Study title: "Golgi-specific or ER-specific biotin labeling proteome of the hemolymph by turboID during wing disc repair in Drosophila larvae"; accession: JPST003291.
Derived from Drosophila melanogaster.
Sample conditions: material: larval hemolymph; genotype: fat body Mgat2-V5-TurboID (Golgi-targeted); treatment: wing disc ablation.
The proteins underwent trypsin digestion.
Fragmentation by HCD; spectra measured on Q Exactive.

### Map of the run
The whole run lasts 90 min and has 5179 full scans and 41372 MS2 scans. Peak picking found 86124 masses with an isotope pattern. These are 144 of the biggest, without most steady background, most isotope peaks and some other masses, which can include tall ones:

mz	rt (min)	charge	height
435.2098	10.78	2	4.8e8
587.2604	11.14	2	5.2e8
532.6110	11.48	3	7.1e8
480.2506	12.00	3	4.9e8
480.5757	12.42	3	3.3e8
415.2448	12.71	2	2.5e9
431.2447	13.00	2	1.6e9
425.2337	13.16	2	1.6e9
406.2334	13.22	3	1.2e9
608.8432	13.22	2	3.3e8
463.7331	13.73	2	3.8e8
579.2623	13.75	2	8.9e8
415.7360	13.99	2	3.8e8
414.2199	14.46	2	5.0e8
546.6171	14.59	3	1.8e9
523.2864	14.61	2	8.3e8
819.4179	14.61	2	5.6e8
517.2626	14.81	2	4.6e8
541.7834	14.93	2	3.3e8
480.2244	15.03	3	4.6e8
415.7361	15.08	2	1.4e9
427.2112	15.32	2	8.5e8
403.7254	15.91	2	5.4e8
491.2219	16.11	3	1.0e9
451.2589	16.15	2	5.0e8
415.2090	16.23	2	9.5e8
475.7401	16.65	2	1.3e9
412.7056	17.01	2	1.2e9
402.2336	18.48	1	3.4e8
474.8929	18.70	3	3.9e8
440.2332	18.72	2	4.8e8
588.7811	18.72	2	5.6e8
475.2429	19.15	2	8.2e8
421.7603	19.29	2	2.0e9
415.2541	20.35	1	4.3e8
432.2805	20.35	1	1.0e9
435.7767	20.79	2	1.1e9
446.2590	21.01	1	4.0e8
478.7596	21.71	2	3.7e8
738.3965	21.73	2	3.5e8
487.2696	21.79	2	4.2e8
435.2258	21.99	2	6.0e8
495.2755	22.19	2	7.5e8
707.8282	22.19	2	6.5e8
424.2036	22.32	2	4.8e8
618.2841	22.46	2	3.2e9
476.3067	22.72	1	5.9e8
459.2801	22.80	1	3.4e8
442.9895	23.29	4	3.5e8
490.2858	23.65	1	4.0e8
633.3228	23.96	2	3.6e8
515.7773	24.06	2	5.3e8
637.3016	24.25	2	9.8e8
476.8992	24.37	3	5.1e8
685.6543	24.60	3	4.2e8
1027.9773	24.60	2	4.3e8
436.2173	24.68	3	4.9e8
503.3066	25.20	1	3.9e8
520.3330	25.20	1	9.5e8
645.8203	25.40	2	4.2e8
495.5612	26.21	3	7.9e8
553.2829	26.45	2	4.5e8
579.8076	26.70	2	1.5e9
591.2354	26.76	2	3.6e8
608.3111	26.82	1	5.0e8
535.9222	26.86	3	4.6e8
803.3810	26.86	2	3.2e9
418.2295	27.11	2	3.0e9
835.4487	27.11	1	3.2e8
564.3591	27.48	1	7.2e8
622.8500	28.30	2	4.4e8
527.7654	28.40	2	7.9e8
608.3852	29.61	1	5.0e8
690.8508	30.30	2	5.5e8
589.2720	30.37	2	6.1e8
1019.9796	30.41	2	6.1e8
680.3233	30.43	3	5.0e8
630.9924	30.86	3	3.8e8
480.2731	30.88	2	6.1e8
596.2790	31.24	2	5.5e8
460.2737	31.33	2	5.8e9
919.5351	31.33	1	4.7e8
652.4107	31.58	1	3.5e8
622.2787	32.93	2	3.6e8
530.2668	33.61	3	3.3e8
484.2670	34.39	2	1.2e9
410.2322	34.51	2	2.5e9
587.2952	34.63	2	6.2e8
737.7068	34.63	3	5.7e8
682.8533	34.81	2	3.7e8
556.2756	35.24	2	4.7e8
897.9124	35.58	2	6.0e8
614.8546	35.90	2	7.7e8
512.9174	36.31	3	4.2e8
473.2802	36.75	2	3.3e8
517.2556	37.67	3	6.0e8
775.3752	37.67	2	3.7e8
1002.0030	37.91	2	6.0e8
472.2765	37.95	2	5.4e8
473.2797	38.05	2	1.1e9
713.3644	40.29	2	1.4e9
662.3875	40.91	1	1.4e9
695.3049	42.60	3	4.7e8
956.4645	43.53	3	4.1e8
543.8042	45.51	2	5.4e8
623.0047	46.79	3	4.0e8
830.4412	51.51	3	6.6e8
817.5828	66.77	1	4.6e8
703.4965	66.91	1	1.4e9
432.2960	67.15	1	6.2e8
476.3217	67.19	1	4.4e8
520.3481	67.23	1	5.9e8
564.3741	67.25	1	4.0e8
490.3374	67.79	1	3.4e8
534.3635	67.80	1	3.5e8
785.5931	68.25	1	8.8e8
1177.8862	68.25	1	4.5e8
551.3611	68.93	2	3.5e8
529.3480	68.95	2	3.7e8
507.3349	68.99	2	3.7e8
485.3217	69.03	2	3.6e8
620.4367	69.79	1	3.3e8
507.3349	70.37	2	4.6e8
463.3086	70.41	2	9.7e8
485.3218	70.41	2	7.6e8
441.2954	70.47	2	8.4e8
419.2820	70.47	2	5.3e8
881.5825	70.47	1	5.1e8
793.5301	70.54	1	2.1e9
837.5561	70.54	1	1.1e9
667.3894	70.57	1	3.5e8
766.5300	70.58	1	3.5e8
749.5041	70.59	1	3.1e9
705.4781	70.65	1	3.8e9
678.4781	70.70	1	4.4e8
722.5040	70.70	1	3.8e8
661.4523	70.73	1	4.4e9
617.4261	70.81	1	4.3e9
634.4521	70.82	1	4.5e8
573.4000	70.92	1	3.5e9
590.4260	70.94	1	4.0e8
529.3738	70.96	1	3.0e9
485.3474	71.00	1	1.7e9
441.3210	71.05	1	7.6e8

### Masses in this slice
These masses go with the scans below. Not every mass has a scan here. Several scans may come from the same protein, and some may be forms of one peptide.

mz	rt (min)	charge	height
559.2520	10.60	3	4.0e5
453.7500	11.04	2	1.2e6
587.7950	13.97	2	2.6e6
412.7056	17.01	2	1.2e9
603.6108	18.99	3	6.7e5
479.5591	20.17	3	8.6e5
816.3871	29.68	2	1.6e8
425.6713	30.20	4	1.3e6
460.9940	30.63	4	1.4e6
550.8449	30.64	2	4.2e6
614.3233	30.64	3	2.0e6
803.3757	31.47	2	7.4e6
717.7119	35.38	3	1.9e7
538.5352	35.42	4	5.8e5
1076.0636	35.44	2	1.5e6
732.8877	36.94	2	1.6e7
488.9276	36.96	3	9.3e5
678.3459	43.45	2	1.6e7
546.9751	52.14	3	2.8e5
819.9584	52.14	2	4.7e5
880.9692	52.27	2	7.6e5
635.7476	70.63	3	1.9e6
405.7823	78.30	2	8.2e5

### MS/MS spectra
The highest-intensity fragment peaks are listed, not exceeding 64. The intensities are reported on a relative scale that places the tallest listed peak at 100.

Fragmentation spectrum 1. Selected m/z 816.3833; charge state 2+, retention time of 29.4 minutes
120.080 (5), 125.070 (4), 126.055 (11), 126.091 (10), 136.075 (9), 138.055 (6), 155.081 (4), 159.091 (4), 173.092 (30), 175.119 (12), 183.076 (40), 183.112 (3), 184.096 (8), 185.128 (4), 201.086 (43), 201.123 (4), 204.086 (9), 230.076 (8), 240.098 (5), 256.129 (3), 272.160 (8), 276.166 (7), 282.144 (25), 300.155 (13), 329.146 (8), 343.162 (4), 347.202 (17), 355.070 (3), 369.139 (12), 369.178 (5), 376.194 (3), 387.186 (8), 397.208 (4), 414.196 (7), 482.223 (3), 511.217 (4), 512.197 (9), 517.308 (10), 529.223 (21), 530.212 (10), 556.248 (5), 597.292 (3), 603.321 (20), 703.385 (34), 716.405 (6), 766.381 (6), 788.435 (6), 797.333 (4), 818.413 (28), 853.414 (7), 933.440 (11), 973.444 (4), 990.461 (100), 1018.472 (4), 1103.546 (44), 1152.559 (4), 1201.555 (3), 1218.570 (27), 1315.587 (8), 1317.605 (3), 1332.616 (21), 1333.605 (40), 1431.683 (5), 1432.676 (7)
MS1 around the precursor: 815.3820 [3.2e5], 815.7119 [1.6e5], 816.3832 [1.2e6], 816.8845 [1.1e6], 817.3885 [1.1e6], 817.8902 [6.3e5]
Call: not identified

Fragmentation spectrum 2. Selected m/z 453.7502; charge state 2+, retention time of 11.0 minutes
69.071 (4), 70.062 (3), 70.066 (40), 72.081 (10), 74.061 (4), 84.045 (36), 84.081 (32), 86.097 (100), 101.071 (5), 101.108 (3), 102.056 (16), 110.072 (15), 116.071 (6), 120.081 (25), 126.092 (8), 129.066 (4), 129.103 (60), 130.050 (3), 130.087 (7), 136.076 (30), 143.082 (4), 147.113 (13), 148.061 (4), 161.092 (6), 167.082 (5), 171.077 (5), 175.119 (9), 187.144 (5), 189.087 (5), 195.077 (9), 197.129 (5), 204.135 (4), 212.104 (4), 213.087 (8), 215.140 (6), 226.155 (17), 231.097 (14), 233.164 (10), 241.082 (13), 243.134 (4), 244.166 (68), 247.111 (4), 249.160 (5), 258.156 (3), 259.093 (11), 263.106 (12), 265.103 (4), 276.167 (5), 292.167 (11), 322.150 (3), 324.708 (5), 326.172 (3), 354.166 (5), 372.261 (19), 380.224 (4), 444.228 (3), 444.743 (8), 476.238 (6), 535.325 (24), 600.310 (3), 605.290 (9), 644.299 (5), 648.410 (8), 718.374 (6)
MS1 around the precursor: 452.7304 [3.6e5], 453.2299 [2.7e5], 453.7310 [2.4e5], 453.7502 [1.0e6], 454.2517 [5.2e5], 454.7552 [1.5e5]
Call: EEIYKPK (very strong)
From: GH11385p (Irc, Q9VEP8)
Matched peaks: 70.066 [imm P], 84.045 [imm E-H2O], 84.081 [imm K-NH3], 86.097 [imm L/I], 101.108 [imm K], 102.056 [a(1)], 129.103 [y(1)-H2O], 130.087 [y(1)-NH3], 136.076 [imm Y], 147.113 [y(1)], 215.140 [internal EI-CO], 226.155 [y(2)-H2O], 231.097 [a(2)], 241.082 [b(2)-H2O], 243.134 [internal EI], 244.166 [y(2)], 259.093 [b(2)], 292.167 [internal YK], 324.708 [y(5)++], 354.166 [b(3)-H2O], 372.261 [y(3)], 380.224 [y(6)-H2O++], 444.743 [precursor-H2O++], 535.325 [y(4)], 648.410 [y(5)]

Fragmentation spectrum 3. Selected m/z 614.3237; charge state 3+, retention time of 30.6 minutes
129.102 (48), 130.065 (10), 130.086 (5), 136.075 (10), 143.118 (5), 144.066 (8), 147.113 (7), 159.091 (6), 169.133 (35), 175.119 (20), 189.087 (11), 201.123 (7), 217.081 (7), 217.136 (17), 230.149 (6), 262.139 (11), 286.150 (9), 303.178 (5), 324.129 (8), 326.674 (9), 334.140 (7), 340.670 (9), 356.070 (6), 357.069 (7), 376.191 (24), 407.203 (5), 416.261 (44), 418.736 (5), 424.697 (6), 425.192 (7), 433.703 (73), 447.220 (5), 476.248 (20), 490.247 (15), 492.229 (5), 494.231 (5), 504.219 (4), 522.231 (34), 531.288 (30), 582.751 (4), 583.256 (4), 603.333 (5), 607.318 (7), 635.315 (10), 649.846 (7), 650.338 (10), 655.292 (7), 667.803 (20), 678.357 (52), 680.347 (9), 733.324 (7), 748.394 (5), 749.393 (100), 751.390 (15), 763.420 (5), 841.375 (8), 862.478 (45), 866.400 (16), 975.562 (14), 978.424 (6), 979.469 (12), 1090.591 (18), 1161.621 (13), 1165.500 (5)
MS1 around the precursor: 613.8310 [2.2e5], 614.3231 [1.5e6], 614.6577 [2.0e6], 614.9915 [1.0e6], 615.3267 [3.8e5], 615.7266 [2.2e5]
Call: DTKPTHADILAFDIQR (very strong)
From: GH11385p (Irc, Q9VEP8)
Matched peaks: 175.119 [y(1)], 189.087 [a(2)], 217.081 [b(2)], 230.149 [internal TK], 286.150 [y(2)-NH3], 303.178 [y(2)], 324.129 [internal HAD], 334.140 [internal AFD], 340.670 [b(6)++], 376.191 [b(7)++], 407.203 [internal PTHA], 416.261 [y(3)], 424.697 [b(8)-H2O++], 425.192 [b(8)-NH3++], 433.703 [b(8)++], 490.247 [b(9)++], 522.231 [internal PTHAD], 531.288 [y(4)], 635.315 [internal PTHADI], 649.846 [y(11)++], 678.357 [y(5)], 749.393 [y(6)], 862.478 [y(7)], 866.400 [b(8)], 975.562 [y(8)], 1090.591 [y(9)], 1161.621 [y(10)]

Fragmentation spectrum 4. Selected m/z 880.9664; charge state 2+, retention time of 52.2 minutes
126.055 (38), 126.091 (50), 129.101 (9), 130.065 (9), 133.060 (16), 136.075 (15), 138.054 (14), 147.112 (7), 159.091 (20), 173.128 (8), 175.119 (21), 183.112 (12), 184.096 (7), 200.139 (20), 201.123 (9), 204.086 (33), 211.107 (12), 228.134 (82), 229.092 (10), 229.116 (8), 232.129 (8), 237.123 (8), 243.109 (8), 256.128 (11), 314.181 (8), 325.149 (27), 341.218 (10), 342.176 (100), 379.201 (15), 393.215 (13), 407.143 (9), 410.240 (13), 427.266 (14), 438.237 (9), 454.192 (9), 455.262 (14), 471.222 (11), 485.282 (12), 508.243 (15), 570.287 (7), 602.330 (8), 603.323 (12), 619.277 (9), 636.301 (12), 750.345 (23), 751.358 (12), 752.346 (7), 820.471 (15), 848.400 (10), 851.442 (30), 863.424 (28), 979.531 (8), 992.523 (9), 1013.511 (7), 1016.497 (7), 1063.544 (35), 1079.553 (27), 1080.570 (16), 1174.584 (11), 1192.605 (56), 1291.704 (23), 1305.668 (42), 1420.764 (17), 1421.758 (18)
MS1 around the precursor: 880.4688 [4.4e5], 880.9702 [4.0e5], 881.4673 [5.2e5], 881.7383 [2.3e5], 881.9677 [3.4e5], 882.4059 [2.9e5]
Call: LNNILESLLNQETMK isolated at M+1 (very strong)
From: GH11385p (Irc, Q9VEP8)
Matched peaks: 129.101 [y(1)-H2O], 147.112 [y(1)], 173.128 [internal SL-CO], 183.112 [internal SL-H2O], 200.139 [a(2)], 201.123 [internal SL], 211.107 [b(2)-NH3], 228.134 [b(2)], 229.092 [internal NN], 243.109 [internal NQ], 314.181 [a(3)], 325.149 [b(3)-NH3], 341.218 [internal NIL], 342.176 [b(3)], 379.201 [y(3)], 427.266 [a(4)], 438.237 [b(4)-NH3], 455.262 [b(4)], 508.243 [y(4)], 619.277 [y(5)-NH3], 636.301 [y(5)], 750.345 [y(6)], 863.424 [y(7)], 1063.544 [y(9)], 1174.584 [y(10)-H2O], 1305.668 [y(11)]

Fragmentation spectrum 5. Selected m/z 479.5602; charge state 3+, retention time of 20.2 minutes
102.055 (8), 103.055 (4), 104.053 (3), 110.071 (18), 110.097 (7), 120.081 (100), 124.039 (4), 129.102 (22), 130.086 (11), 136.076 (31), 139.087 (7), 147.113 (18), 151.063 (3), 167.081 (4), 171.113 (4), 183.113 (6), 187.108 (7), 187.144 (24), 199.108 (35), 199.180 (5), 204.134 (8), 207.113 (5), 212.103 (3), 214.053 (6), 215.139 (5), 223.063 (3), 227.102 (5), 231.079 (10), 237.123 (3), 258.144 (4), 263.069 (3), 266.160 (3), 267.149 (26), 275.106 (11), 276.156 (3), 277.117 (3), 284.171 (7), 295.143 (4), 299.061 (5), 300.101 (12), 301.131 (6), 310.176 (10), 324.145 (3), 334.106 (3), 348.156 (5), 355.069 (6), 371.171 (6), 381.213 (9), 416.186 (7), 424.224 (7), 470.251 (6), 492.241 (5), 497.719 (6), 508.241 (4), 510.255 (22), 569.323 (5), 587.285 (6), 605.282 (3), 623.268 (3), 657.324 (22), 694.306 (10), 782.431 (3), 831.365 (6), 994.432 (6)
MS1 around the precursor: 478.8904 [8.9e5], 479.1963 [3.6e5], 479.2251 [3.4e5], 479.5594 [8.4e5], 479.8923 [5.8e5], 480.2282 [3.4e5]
Call: M(ox)DAAYSGGVVWHK (very strong)
From: GH11385p (Irc, Q9VEP8)
Matched peaks: 104.053 [imm M], 110.071 [imm H], 129.102 [y(1)-H2O], 130.086 [y(1)-NH3], 136.076 [imm Y], 147.113 [y(1)], 263.069 [b(2)], 266.160 [y(2)-H2O], 267.149 [y(2)-NH3], 284.171 [y(2)], 334.106 [b(3)], 470.251 [y(3)], 569.323 [y(4)], 782.431 [y(7)]

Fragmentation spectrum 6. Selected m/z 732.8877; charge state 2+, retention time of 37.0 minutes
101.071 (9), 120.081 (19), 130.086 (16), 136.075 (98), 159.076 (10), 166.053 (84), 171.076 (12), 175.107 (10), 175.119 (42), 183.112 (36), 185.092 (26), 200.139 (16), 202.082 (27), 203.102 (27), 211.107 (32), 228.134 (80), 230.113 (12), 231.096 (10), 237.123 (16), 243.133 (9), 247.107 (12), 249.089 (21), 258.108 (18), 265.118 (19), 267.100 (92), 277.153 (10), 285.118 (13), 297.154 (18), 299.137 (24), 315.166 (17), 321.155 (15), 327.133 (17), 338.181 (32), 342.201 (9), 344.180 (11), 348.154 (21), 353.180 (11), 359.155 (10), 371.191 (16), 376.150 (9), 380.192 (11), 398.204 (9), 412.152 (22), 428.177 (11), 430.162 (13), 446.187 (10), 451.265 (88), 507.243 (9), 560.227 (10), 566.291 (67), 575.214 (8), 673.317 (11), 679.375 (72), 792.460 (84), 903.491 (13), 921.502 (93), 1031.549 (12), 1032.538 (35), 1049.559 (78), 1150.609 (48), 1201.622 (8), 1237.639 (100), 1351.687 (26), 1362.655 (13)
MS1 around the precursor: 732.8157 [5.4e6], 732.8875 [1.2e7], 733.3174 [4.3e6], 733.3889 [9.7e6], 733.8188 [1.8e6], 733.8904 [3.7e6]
Call: INSTQELLDIYR (very strong)
From: Protein Turandot A (TotA, Q8IN44)
Matched peaks: 101.071 [imm Q], 136.075 [imm Y], 175.119 [y(1)], 200.139 [a(2)], 202.082 [internal NS], 211.107 [b(2)-NH3], 228.134 [b(2)], 230.113 [internal TQ], 243.133 [internal EL], 258.108 [internal QE], 277.153 [internal IY], 297.154 [b(3)-H2O], 315.166 [b(3)], 321.155 [y(2)-NH3], 338.181 [y(2)], 342.201 [internal LLD], 353.180 [internal QEL-H2O], 359.155 [internal TQE], 371.191 [internal QEL], 398.204 [b(4)-H2O], 446.187 [internal STQE], 451.265 [y(3)], 566.291 [y(4)], 673.317 [b(6)], 679.375 [y(5)], 792.460 [y(6)], 903.491 [y(7)-H2O], 921.502 [y(7)], 1031.549 [y(8)-H2O], 1032.538 [y(8)-NH3], 1049.559 [y(8)], 1150.609 [y(9)], 1237.639 [y(10)], 1351.687 [y(11)]

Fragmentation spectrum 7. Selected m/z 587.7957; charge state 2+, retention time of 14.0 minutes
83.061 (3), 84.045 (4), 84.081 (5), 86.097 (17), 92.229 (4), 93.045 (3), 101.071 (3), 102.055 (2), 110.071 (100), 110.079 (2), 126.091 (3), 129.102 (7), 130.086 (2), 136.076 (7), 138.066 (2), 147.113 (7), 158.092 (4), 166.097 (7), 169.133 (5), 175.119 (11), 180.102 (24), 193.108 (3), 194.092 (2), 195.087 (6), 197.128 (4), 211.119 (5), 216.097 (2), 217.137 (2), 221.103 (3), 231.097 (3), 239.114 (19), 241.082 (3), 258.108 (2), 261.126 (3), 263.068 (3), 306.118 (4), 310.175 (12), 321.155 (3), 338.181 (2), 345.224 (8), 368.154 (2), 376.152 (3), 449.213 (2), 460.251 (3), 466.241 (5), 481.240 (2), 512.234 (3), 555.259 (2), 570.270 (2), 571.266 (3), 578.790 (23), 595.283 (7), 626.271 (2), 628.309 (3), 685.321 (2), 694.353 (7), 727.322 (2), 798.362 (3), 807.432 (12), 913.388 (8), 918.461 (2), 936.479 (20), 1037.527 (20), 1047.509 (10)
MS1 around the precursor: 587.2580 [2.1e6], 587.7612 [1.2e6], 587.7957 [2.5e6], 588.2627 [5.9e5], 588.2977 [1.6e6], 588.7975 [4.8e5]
Call: HTELVEQYR (very strong)
From: GH11385p (Irc, Q9VEP8)
Matched peaks: 84.045 [imm E-H2O], 86.097 [imm L/I], 101.071 [imm Q], 102.055 [imm E], 110.071 [imm H], 136.076 [imm Y], 158.092 [y(1)-NH3], 175.119 [y(1)], 211.119 [a(2)], 221.103 [b(2)-H2O], 231.097 [internal TE], 239.114 [b(2)], 258.108 [internal EQ], 321.155 [y(2)-NH3], 338.181 [y(2)], 368.154 [b(3)], 449.213 [y(3)-NH3], 466.241 [y(3)], 481.240 [b(4)], 578.790 [precursor-H2O++], 595.283 [y(4)], 694.353 [y(5)], 807.432 [y(6)], 918.461 [y(7)-H2O], 936.479 [y(7)], 1037.527 [y(8)]
Probable second peptide in the scan: LM(ox)DATNSDYK, 2+, precursor 587.26. Ions: 147.113 [y(1)], 261.126 [b(2)], 310.175 [y(2)], 376.152 [b(3)], 512.234 [y(4)], 727.322 [y(6)], 798.362 [y(7)], 913.388 [y(8)]

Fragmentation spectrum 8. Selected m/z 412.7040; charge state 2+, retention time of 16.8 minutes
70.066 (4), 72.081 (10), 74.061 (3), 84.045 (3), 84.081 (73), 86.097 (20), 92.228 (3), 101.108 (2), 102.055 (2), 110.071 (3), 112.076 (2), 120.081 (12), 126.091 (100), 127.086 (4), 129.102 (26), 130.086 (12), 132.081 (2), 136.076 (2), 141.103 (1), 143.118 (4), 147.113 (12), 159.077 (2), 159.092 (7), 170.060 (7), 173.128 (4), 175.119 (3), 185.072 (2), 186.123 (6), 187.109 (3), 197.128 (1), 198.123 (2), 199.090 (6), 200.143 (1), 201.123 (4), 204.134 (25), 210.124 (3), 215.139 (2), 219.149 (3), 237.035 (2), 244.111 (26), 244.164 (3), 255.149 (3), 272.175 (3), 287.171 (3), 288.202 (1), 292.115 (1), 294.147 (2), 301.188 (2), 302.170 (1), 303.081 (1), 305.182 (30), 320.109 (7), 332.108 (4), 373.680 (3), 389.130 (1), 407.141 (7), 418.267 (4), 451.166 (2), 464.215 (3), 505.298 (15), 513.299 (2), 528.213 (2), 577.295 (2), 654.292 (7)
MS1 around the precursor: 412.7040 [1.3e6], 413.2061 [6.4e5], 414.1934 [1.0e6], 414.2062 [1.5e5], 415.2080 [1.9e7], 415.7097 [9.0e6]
Call: unknown

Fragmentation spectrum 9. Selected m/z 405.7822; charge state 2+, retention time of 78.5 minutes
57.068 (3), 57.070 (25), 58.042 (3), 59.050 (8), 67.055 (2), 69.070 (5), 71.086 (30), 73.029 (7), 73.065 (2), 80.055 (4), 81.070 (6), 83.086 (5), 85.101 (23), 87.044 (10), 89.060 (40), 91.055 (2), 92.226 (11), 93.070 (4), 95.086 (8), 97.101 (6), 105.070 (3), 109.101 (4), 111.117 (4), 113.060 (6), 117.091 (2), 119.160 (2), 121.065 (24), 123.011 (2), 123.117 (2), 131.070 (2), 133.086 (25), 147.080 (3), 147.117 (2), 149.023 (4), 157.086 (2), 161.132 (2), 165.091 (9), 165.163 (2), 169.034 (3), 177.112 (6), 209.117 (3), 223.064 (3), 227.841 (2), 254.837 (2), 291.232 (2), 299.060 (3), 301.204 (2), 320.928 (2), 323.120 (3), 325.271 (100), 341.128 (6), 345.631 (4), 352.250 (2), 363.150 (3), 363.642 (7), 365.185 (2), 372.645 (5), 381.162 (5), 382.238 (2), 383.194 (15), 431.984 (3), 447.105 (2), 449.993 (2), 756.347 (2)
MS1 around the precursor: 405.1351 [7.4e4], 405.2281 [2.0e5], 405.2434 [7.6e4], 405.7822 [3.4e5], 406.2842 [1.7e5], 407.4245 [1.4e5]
Call: none found

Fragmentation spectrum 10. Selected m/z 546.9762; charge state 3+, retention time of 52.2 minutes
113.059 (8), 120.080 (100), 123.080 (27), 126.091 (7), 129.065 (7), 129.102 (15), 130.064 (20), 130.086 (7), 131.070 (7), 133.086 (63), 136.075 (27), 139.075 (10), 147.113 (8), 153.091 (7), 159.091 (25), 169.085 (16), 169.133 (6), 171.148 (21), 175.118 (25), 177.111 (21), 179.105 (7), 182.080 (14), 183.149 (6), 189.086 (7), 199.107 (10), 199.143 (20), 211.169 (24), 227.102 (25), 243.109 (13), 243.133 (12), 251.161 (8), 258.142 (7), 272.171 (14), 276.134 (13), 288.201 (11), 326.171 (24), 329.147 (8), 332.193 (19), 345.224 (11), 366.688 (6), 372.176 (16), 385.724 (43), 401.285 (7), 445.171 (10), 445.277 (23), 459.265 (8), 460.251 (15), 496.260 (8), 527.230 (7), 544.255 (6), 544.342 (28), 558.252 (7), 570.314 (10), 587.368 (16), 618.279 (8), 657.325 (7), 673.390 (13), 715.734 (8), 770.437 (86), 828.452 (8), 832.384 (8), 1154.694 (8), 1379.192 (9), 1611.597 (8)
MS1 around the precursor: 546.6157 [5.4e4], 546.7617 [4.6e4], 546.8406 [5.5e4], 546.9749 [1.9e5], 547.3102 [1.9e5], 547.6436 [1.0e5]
Call: VVIEEWLPEVLGQK (very strong)
From: GH11385p (Irc, Q9VEP8)
Matched peaks: 129.102 [y(1)-H2O], 130.086 [y(1)-NH3], 147.113 [y(1)], 159.091 [imm W], 171.148 [a(2)], 199.143 [b(2)], 258.142 [y(2)-NH3], 326.171 [internal PEV], 332.193 [y(3)], 372.176 [internal IEE], 385.724 [y(7)++], 445.171 [internal EEW], 445.277 [y(4)], 544.342 [y(5)], 558.252 [internal IEEW], 570.314 [b(5)], 673.390 [y(6)], 770.437 [y(7)]

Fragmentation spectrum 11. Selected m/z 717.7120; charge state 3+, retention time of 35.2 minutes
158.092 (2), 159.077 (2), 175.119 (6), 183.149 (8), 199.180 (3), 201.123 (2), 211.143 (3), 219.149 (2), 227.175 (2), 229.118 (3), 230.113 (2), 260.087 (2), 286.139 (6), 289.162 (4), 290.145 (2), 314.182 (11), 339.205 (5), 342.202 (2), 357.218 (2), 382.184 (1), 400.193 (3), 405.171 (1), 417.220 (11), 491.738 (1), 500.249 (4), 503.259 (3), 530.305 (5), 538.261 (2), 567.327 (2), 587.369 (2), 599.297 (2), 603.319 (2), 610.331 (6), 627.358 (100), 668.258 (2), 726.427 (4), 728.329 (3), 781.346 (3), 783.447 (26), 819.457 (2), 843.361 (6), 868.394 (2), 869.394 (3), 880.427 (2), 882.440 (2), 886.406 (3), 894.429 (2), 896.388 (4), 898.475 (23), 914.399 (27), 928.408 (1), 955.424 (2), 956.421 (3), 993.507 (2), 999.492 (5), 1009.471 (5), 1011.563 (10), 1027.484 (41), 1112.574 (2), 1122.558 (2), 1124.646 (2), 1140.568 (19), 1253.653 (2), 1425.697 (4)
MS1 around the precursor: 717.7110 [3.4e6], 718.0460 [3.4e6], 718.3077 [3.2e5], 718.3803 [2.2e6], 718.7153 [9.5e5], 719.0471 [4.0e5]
Call: FVNEHTDAIIIDGVPIQGGR (very strong)
From: Protein Turandot A (TotA, Q8IN44)
Matched peaks: 158.092 [y(1)-NH3], 175.119 [y(1)], 183.149 [internal PI-CO], 199.180 [internal II-CO], 201.123 [internal ID-CO], 211.143 [internal PI], 219.149 [a(2)], 227.175 [internal II], 229.118 [internal ID], 286.139 [internal IDG], 289.162 [y(3)], 314.182 [y(6)++], 339.205 [internal PIQ], 342.202 [internal IID], 400.193 [y(4)-NH3], 417.220 [y(4)], 530.305 [y(5)], 610.331 [y(6)-NH3], 627.358 [y(6)], 726.427 [y(7)], 728.329 [b(6)], 783.447 [y(8)], 843.361 [b(7)], 886.406 [a(8)], 896.388 [b(8)-H2O], 898.475 [y(9)], 914.399 [b(8)], 999.492 [a(9)], 1009.471 [b(9)-H2O], 1011.563 [y(10)], 1027.484 [b(9)], 1112.574 [a(10)], 1122.558 [b(10)-H2O], 1124.646 [y(11)], 1140.568 [b(10)], 1253.653 [b(11)], 1425.697 [b(13)]

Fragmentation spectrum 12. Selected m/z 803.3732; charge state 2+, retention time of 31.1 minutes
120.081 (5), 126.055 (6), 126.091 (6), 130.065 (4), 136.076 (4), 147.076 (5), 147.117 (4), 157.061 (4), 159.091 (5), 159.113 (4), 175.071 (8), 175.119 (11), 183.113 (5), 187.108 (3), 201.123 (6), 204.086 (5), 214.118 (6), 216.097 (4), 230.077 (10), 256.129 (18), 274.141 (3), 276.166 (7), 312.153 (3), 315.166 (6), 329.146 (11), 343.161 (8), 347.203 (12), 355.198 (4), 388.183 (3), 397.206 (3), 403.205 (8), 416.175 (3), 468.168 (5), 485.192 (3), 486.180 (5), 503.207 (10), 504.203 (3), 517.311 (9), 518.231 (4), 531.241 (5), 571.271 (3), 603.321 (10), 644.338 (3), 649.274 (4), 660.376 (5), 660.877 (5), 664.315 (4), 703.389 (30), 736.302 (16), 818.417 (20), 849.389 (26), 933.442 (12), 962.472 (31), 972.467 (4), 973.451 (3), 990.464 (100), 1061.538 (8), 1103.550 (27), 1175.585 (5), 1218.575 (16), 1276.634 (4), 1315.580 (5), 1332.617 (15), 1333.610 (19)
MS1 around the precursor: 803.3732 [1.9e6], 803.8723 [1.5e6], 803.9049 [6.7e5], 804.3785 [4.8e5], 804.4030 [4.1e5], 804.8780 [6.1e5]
Call: VDNSSLTGESEPQSR (strong)
From: Sodium/potassium-transporting ATPase subunit alpha (Atpalpha, P13607)
Matched peaks: 175.119 [y(1)], 187.108 [a(2)], 329.146 [b(3)], 388.183 [a(4)], 416.175 [b(4)], 485.192 [b(5)-H2O], 486.180 [b(5)-NH3], 503.207 [b(5)], 990.464 [y(9)], 1103.550 [y(10)]

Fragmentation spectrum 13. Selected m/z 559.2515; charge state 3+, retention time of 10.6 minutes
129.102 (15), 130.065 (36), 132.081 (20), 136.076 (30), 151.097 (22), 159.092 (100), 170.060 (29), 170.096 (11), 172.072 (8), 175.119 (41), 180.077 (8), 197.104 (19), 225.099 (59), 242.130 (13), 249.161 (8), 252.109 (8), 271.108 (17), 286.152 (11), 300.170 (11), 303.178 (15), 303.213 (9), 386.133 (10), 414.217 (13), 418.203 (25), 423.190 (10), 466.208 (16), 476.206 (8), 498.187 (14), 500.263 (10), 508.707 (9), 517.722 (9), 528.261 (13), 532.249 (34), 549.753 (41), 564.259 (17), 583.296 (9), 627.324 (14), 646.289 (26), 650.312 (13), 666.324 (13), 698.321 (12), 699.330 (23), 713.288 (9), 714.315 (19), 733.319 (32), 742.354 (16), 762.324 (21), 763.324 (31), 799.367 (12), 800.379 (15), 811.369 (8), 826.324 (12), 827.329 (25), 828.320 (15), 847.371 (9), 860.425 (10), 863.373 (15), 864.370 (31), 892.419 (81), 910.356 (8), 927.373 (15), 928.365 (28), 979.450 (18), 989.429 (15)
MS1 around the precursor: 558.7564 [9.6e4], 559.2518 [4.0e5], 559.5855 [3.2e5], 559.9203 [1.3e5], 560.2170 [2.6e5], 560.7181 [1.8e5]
Call: YLHNVDSNSNNNER (very strong)
From: Peptidyl-alpha-hydroxyglycine alpha-amidating lyase 1 (Pal1, Q9V5E1)
Matched peaks: 136.076 [imm Y], 175.119 [y(1)], 249.161 [a(2)], 286.152 [y(2)-H2O], 414.217 [b(3)], 418.203 [y(3)], 466.208 [internal HNVD], 500.263 [a(4)], 528.261 [b(4)], 532.249 [y(4)], 627.324 [b(5)], 646.289 [y(5)], 733.319 [y(6)], 742.354 [b(6)], 811.369 [b(7)-H2O], 847.371 [y(7)]

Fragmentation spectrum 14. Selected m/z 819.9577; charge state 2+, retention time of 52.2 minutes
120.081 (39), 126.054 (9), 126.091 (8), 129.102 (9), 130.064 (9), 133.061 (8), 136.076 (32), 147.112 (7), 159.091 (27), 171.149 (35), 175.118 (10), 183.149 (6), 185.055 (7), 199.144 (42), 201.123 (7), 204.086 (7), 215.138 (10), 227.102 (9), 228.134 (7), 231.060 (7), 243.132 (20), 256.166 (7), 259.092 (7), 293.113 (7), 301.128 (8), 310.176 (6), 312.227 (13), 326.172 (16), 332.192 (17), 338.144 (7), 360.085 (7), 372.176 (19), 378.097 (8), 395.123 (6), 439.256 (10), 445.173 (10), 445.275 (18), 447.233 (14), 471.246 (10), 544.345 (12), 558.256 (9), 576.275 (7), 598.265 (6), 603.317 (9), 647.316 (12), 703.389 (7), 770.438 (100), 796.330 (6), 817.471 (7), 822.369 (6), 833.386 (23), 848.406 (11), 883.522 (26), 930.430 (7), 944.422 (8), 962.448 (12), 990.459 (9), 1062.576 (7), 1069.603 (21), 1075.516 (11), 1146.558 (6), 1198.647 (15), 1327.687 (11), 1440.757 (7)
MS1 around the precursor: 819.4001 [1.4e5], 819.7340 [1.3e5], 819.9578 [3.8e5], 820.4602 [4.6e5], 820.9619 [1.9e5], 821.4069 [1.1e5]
The same neutral mass as scan 10, in a different charge state and at about the same time. The peaks in common include that scan's b(2), y(1), y(3), y(4), y(5) and y(7).
Call: VVIEEWLPEVLGQK (very strong)
From: GH11385p (Irc, Q9VEP8)
Matched peaks: 129.102 [y(1)-H2O], 147.112 [y(1)], 159.091 [imm W], 171.149 [a(2)], 199.144 [b(2)], 215.138 [internal IE-CO], 227.102 [internal PE], 243.132 [internal IE], 259.092 [internal EE], 312.227 [b(3)], 326.172 [internal PEV], 332.192 [y(3)], 372.176 [internal IEE], 439.256 [internal LPEV], 445.173 [internal EEW], 445.275 [y(4)], 471.246 [internal VIEE], 544.345 [y(5)], 558.256 [internal IEEW], 770.438 [y(7)], 883.522 [y(8)], 1069.603 [y(9)], 1198.647 [y(10)], 1327.687 [y(11)], 1440.757 [y(12)]

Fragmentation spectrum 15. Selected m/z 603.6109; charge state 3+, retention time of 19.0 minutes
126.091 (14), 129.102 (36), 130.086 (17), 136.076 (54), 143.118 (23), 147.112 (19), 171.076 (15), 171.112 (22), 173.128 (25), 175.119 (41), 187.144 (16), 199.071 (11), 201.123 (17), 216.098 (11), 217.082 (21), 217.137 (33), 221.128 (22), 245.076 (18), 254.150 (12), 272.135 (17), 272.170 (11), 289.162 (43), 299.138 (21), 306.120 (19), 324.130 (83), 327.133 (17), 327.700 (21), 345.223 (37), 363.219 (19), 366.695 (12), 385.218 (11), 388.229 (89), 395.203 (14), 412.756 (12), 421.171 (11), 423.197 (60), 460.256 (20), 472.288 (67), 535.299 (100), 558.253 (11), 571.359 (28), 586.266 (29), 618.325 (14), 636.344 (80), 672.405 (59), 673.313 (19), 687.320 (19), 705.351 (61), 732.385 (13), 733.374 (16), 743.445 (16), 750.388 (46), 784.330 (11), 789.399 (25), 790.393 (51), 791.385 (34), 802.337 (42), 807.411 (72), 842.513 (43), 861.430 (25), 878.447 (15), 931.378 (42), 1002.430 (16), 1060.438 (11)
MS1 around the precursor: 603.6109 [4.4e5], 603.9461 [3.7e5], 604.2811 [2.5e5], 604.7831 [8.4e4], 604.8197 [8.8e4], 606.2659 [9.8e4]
Call: GEHVYTDEAGNTFVNR (very strong)
From: Baramicin A1 (BaraA1, C0HLZ9)
Matched peaks: 136.076 [imm Y], 175.119 [y(1)], 199.071 [internal TD-H2O], 216.098 [internal NT], 217.082 [internal TD], 245.076 [internal DE], 272.135 [y(2)-NH3], 289.162 [y(2)], 306.120 [b(3)-H2O], 324.130 [b(3)], 366.695 [y(6)-H2O++], 388.229 [y(3)], 395.203 [y(7)-H2O++], 423.197 [b(4)], 535.299 [y(4)], 586.266 [b(5)], 636.344 [y(5)], 732.385 [y(6)-H2O], 750.388 [y(6)], 784.330 [b(7)-H2O], 789.399 [y(7)-H2O], 802.337 [b(7)], 807.411 [y(7)], 878.447 [y(8)], 931.378 [b(8)]

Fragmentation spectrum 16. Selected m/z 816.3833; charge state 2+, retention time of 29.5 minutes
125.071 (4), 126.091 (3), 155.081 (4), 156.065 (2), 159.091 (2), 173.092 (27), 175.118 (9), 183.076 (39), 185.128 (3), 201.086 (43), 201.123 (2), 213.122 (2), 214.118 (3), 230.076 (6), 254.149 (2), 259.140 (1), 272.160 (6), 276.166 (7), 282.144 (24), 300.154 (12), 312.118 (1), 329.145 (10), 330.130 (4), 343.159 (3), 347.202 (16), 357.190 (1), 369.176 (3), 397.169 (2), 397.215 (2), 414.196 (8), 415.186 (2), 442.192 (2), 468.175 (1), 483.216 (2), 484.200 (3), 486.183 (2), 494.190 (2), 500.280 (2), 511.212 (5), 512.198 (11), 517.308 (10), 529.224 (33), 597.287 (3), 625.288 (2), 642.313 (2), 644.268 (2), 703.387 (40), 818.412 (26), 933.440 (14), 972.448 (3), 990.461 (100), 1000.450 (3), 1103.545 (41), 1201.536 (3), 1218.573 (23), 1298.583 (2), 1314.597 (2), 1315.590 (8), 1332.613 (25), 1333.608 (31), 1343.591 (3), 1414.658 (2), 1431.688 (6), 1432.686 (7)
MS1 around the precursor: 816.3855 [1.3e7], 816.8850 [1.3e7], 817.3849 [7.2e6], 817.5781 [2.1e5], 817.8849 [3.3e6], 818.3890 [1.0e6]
Call: unassigned

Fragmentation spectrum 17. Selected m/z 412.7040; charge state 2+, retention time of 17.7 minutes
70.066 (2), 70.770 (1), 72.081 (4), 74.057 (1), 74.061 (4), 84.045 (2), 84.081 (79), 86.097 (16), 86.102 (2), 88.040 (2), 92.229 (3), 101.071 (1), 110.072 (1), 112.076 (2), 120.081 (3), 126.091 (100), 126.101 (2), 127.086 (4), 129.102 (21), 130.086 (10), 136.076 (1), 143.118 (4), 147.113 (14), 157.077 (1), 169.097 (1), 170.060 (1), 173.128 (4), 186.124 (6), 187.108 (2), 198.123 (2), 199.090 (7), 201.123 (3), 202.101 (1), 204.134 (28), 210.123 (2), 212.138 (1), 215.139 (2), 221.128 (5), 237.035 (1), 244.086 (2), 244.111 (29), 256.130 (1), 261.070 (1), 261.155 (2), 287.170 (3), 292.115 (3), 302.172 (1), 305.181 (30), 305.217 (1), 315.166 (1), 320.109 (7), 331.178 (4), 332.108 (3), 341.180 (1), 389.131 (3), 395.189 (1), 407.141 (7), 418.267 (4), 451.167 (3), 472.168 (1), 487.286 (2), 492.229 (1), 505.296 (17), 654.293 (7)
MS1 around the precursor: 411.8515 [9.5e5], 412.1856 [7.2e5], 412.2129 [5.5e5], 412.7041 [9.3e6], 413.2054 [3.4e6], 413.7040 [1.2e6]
Call: unidentified

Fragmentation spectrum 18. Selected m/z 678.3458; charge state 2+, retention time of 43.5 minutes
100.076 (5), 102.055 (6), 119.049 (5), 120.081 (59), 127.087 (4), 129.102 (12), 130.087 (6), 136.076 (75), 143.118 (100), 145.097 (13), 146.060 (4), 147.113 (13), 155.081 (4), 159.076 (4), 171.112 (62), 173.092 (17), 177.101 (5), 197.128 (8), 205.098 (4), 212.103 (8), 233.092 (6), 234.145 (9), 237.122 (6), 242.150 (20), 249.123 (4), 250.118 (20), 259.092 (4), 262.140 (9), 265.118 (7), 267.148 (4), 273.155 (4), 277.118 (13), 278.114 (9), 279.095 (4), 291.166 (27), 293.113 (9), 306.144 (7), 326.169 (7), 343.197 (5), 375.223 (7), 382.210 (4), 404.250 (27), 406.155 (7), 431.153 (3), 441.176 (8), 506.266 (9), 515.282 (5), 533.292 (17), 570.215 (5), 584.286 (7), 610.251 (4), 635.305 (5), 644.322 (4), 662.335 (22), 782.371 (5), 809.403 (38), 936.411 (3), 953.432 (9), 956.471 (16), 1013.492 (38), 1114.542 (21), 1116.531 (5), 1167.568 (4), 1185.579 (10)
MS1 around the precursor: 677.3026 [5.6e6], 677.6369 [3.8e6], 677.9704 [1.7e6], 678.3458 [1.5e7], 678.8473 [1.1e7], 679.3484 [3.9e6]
Call: GLATGFFEELGSK (very strong)
From: Protein Turandot A (TotA, Q8IN44)
Matched peaks: 102.055 [imm E], 120.081 [imm F], 129.102 [y(1)-H2O], 130.087 [y(1)-NH3], 143.118 [a(2)], 145.097 [internal AT-CO], 147.113 [y(1)], 155.081 [internal AT-H2O], 159.076 [internal TG], 171.112 [b(2)], 173.092 [internal AT], 177.101 [internal GF-CO], 205.098 [internal GF], 234.145 [y(2)], 242.150 [b(3)], 249.123 [internal FE-CO], 259.092 [internal EE], 273.155 [y(3)-H2O], 277.118 [internal FE], 291.166 [y(3)], 306.144 [internal TGF], 343.197 [b(4)], 382.210 [b(5)-H2O], 404.250 [y(4)], 515.282 [y(5)-H2O], 533.292 [y(5)], 584.286 [y(11)-H2O++], 644.322 [y(6)-H2O], 662.335 [y(6)], 809.403 [y(7)], 956.471 [y(8)], 1013.492 [y(9)], 1114.542 [y(10)], 1167.568 [y(11)-H2O], 1185.579 [y(11)]

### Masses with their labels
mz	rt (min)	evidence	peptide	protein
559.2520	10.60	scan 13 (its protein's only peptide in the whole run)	YLHNVDSNSNNNER	Pal1 (rests on one peptide)
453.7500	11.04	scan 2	EEIYKPK	Irc
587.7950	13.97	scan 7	HTELVEQYR	Irc
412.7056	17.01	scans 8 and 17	no label	-
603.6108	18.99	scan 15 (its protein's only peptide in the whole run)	GEHVYTDEAGNTFVNR	BaraA1 (rests on one peptide)
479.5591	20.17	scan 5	M(ox)DAAYSGGVVWHK	Irc
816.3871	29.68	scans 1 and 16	no label	-
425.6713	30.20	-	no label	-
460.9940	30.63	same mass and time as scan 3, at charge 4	DTKPTHADILAFDIQR	Irc
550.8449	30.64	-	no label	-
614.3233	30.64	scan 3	DTKPTHADILAFDIQR	Irc
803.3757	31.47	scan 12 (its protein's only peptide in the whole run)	VDNSSLTGESEPQSR	Atpalpha (rests on one peptide)
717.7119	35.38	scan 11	FVNEHTDAIIIDGVPIQGGR	TotA
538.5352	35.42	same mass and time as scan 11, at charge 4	FVNEHTDAIIIDGVPIQGGR	TotA
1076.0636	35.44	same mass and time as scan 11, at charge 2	FVNEHTDAIIIDGVPIQGGR	TotA
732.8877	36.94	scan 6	INSTQELLDIYR	TotA
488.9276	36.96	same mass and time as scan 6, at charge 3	INSTQELLDIYR	TotA
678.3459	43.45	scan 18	GLATGFFEELGSK	TotA
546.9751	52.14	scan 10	VVIEEWLPEVLGQK	Irc
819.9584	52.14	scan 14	VVIEEWLPEVLGQK	Irc
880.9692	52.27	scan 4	LNNILESLLNQETMK isolated at M+1	Irc
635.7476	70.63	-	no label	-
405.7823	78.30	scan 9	no label	-

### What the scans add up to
- Scans 2, 3, 4, 5, 7, 10 and 14: 6 peptides of GH11385p (Irc, Q9VEP8). These scans cover residues 418-431, 502-508, 516-559 and 652-660 of its 697 residues.
- Scans 6, 11 and 18: 3 peptides of Protein Turandot A (TotA, Q8IN44). These scans cover residues 48-59, 76-95 and 110-122 of its 129 residues.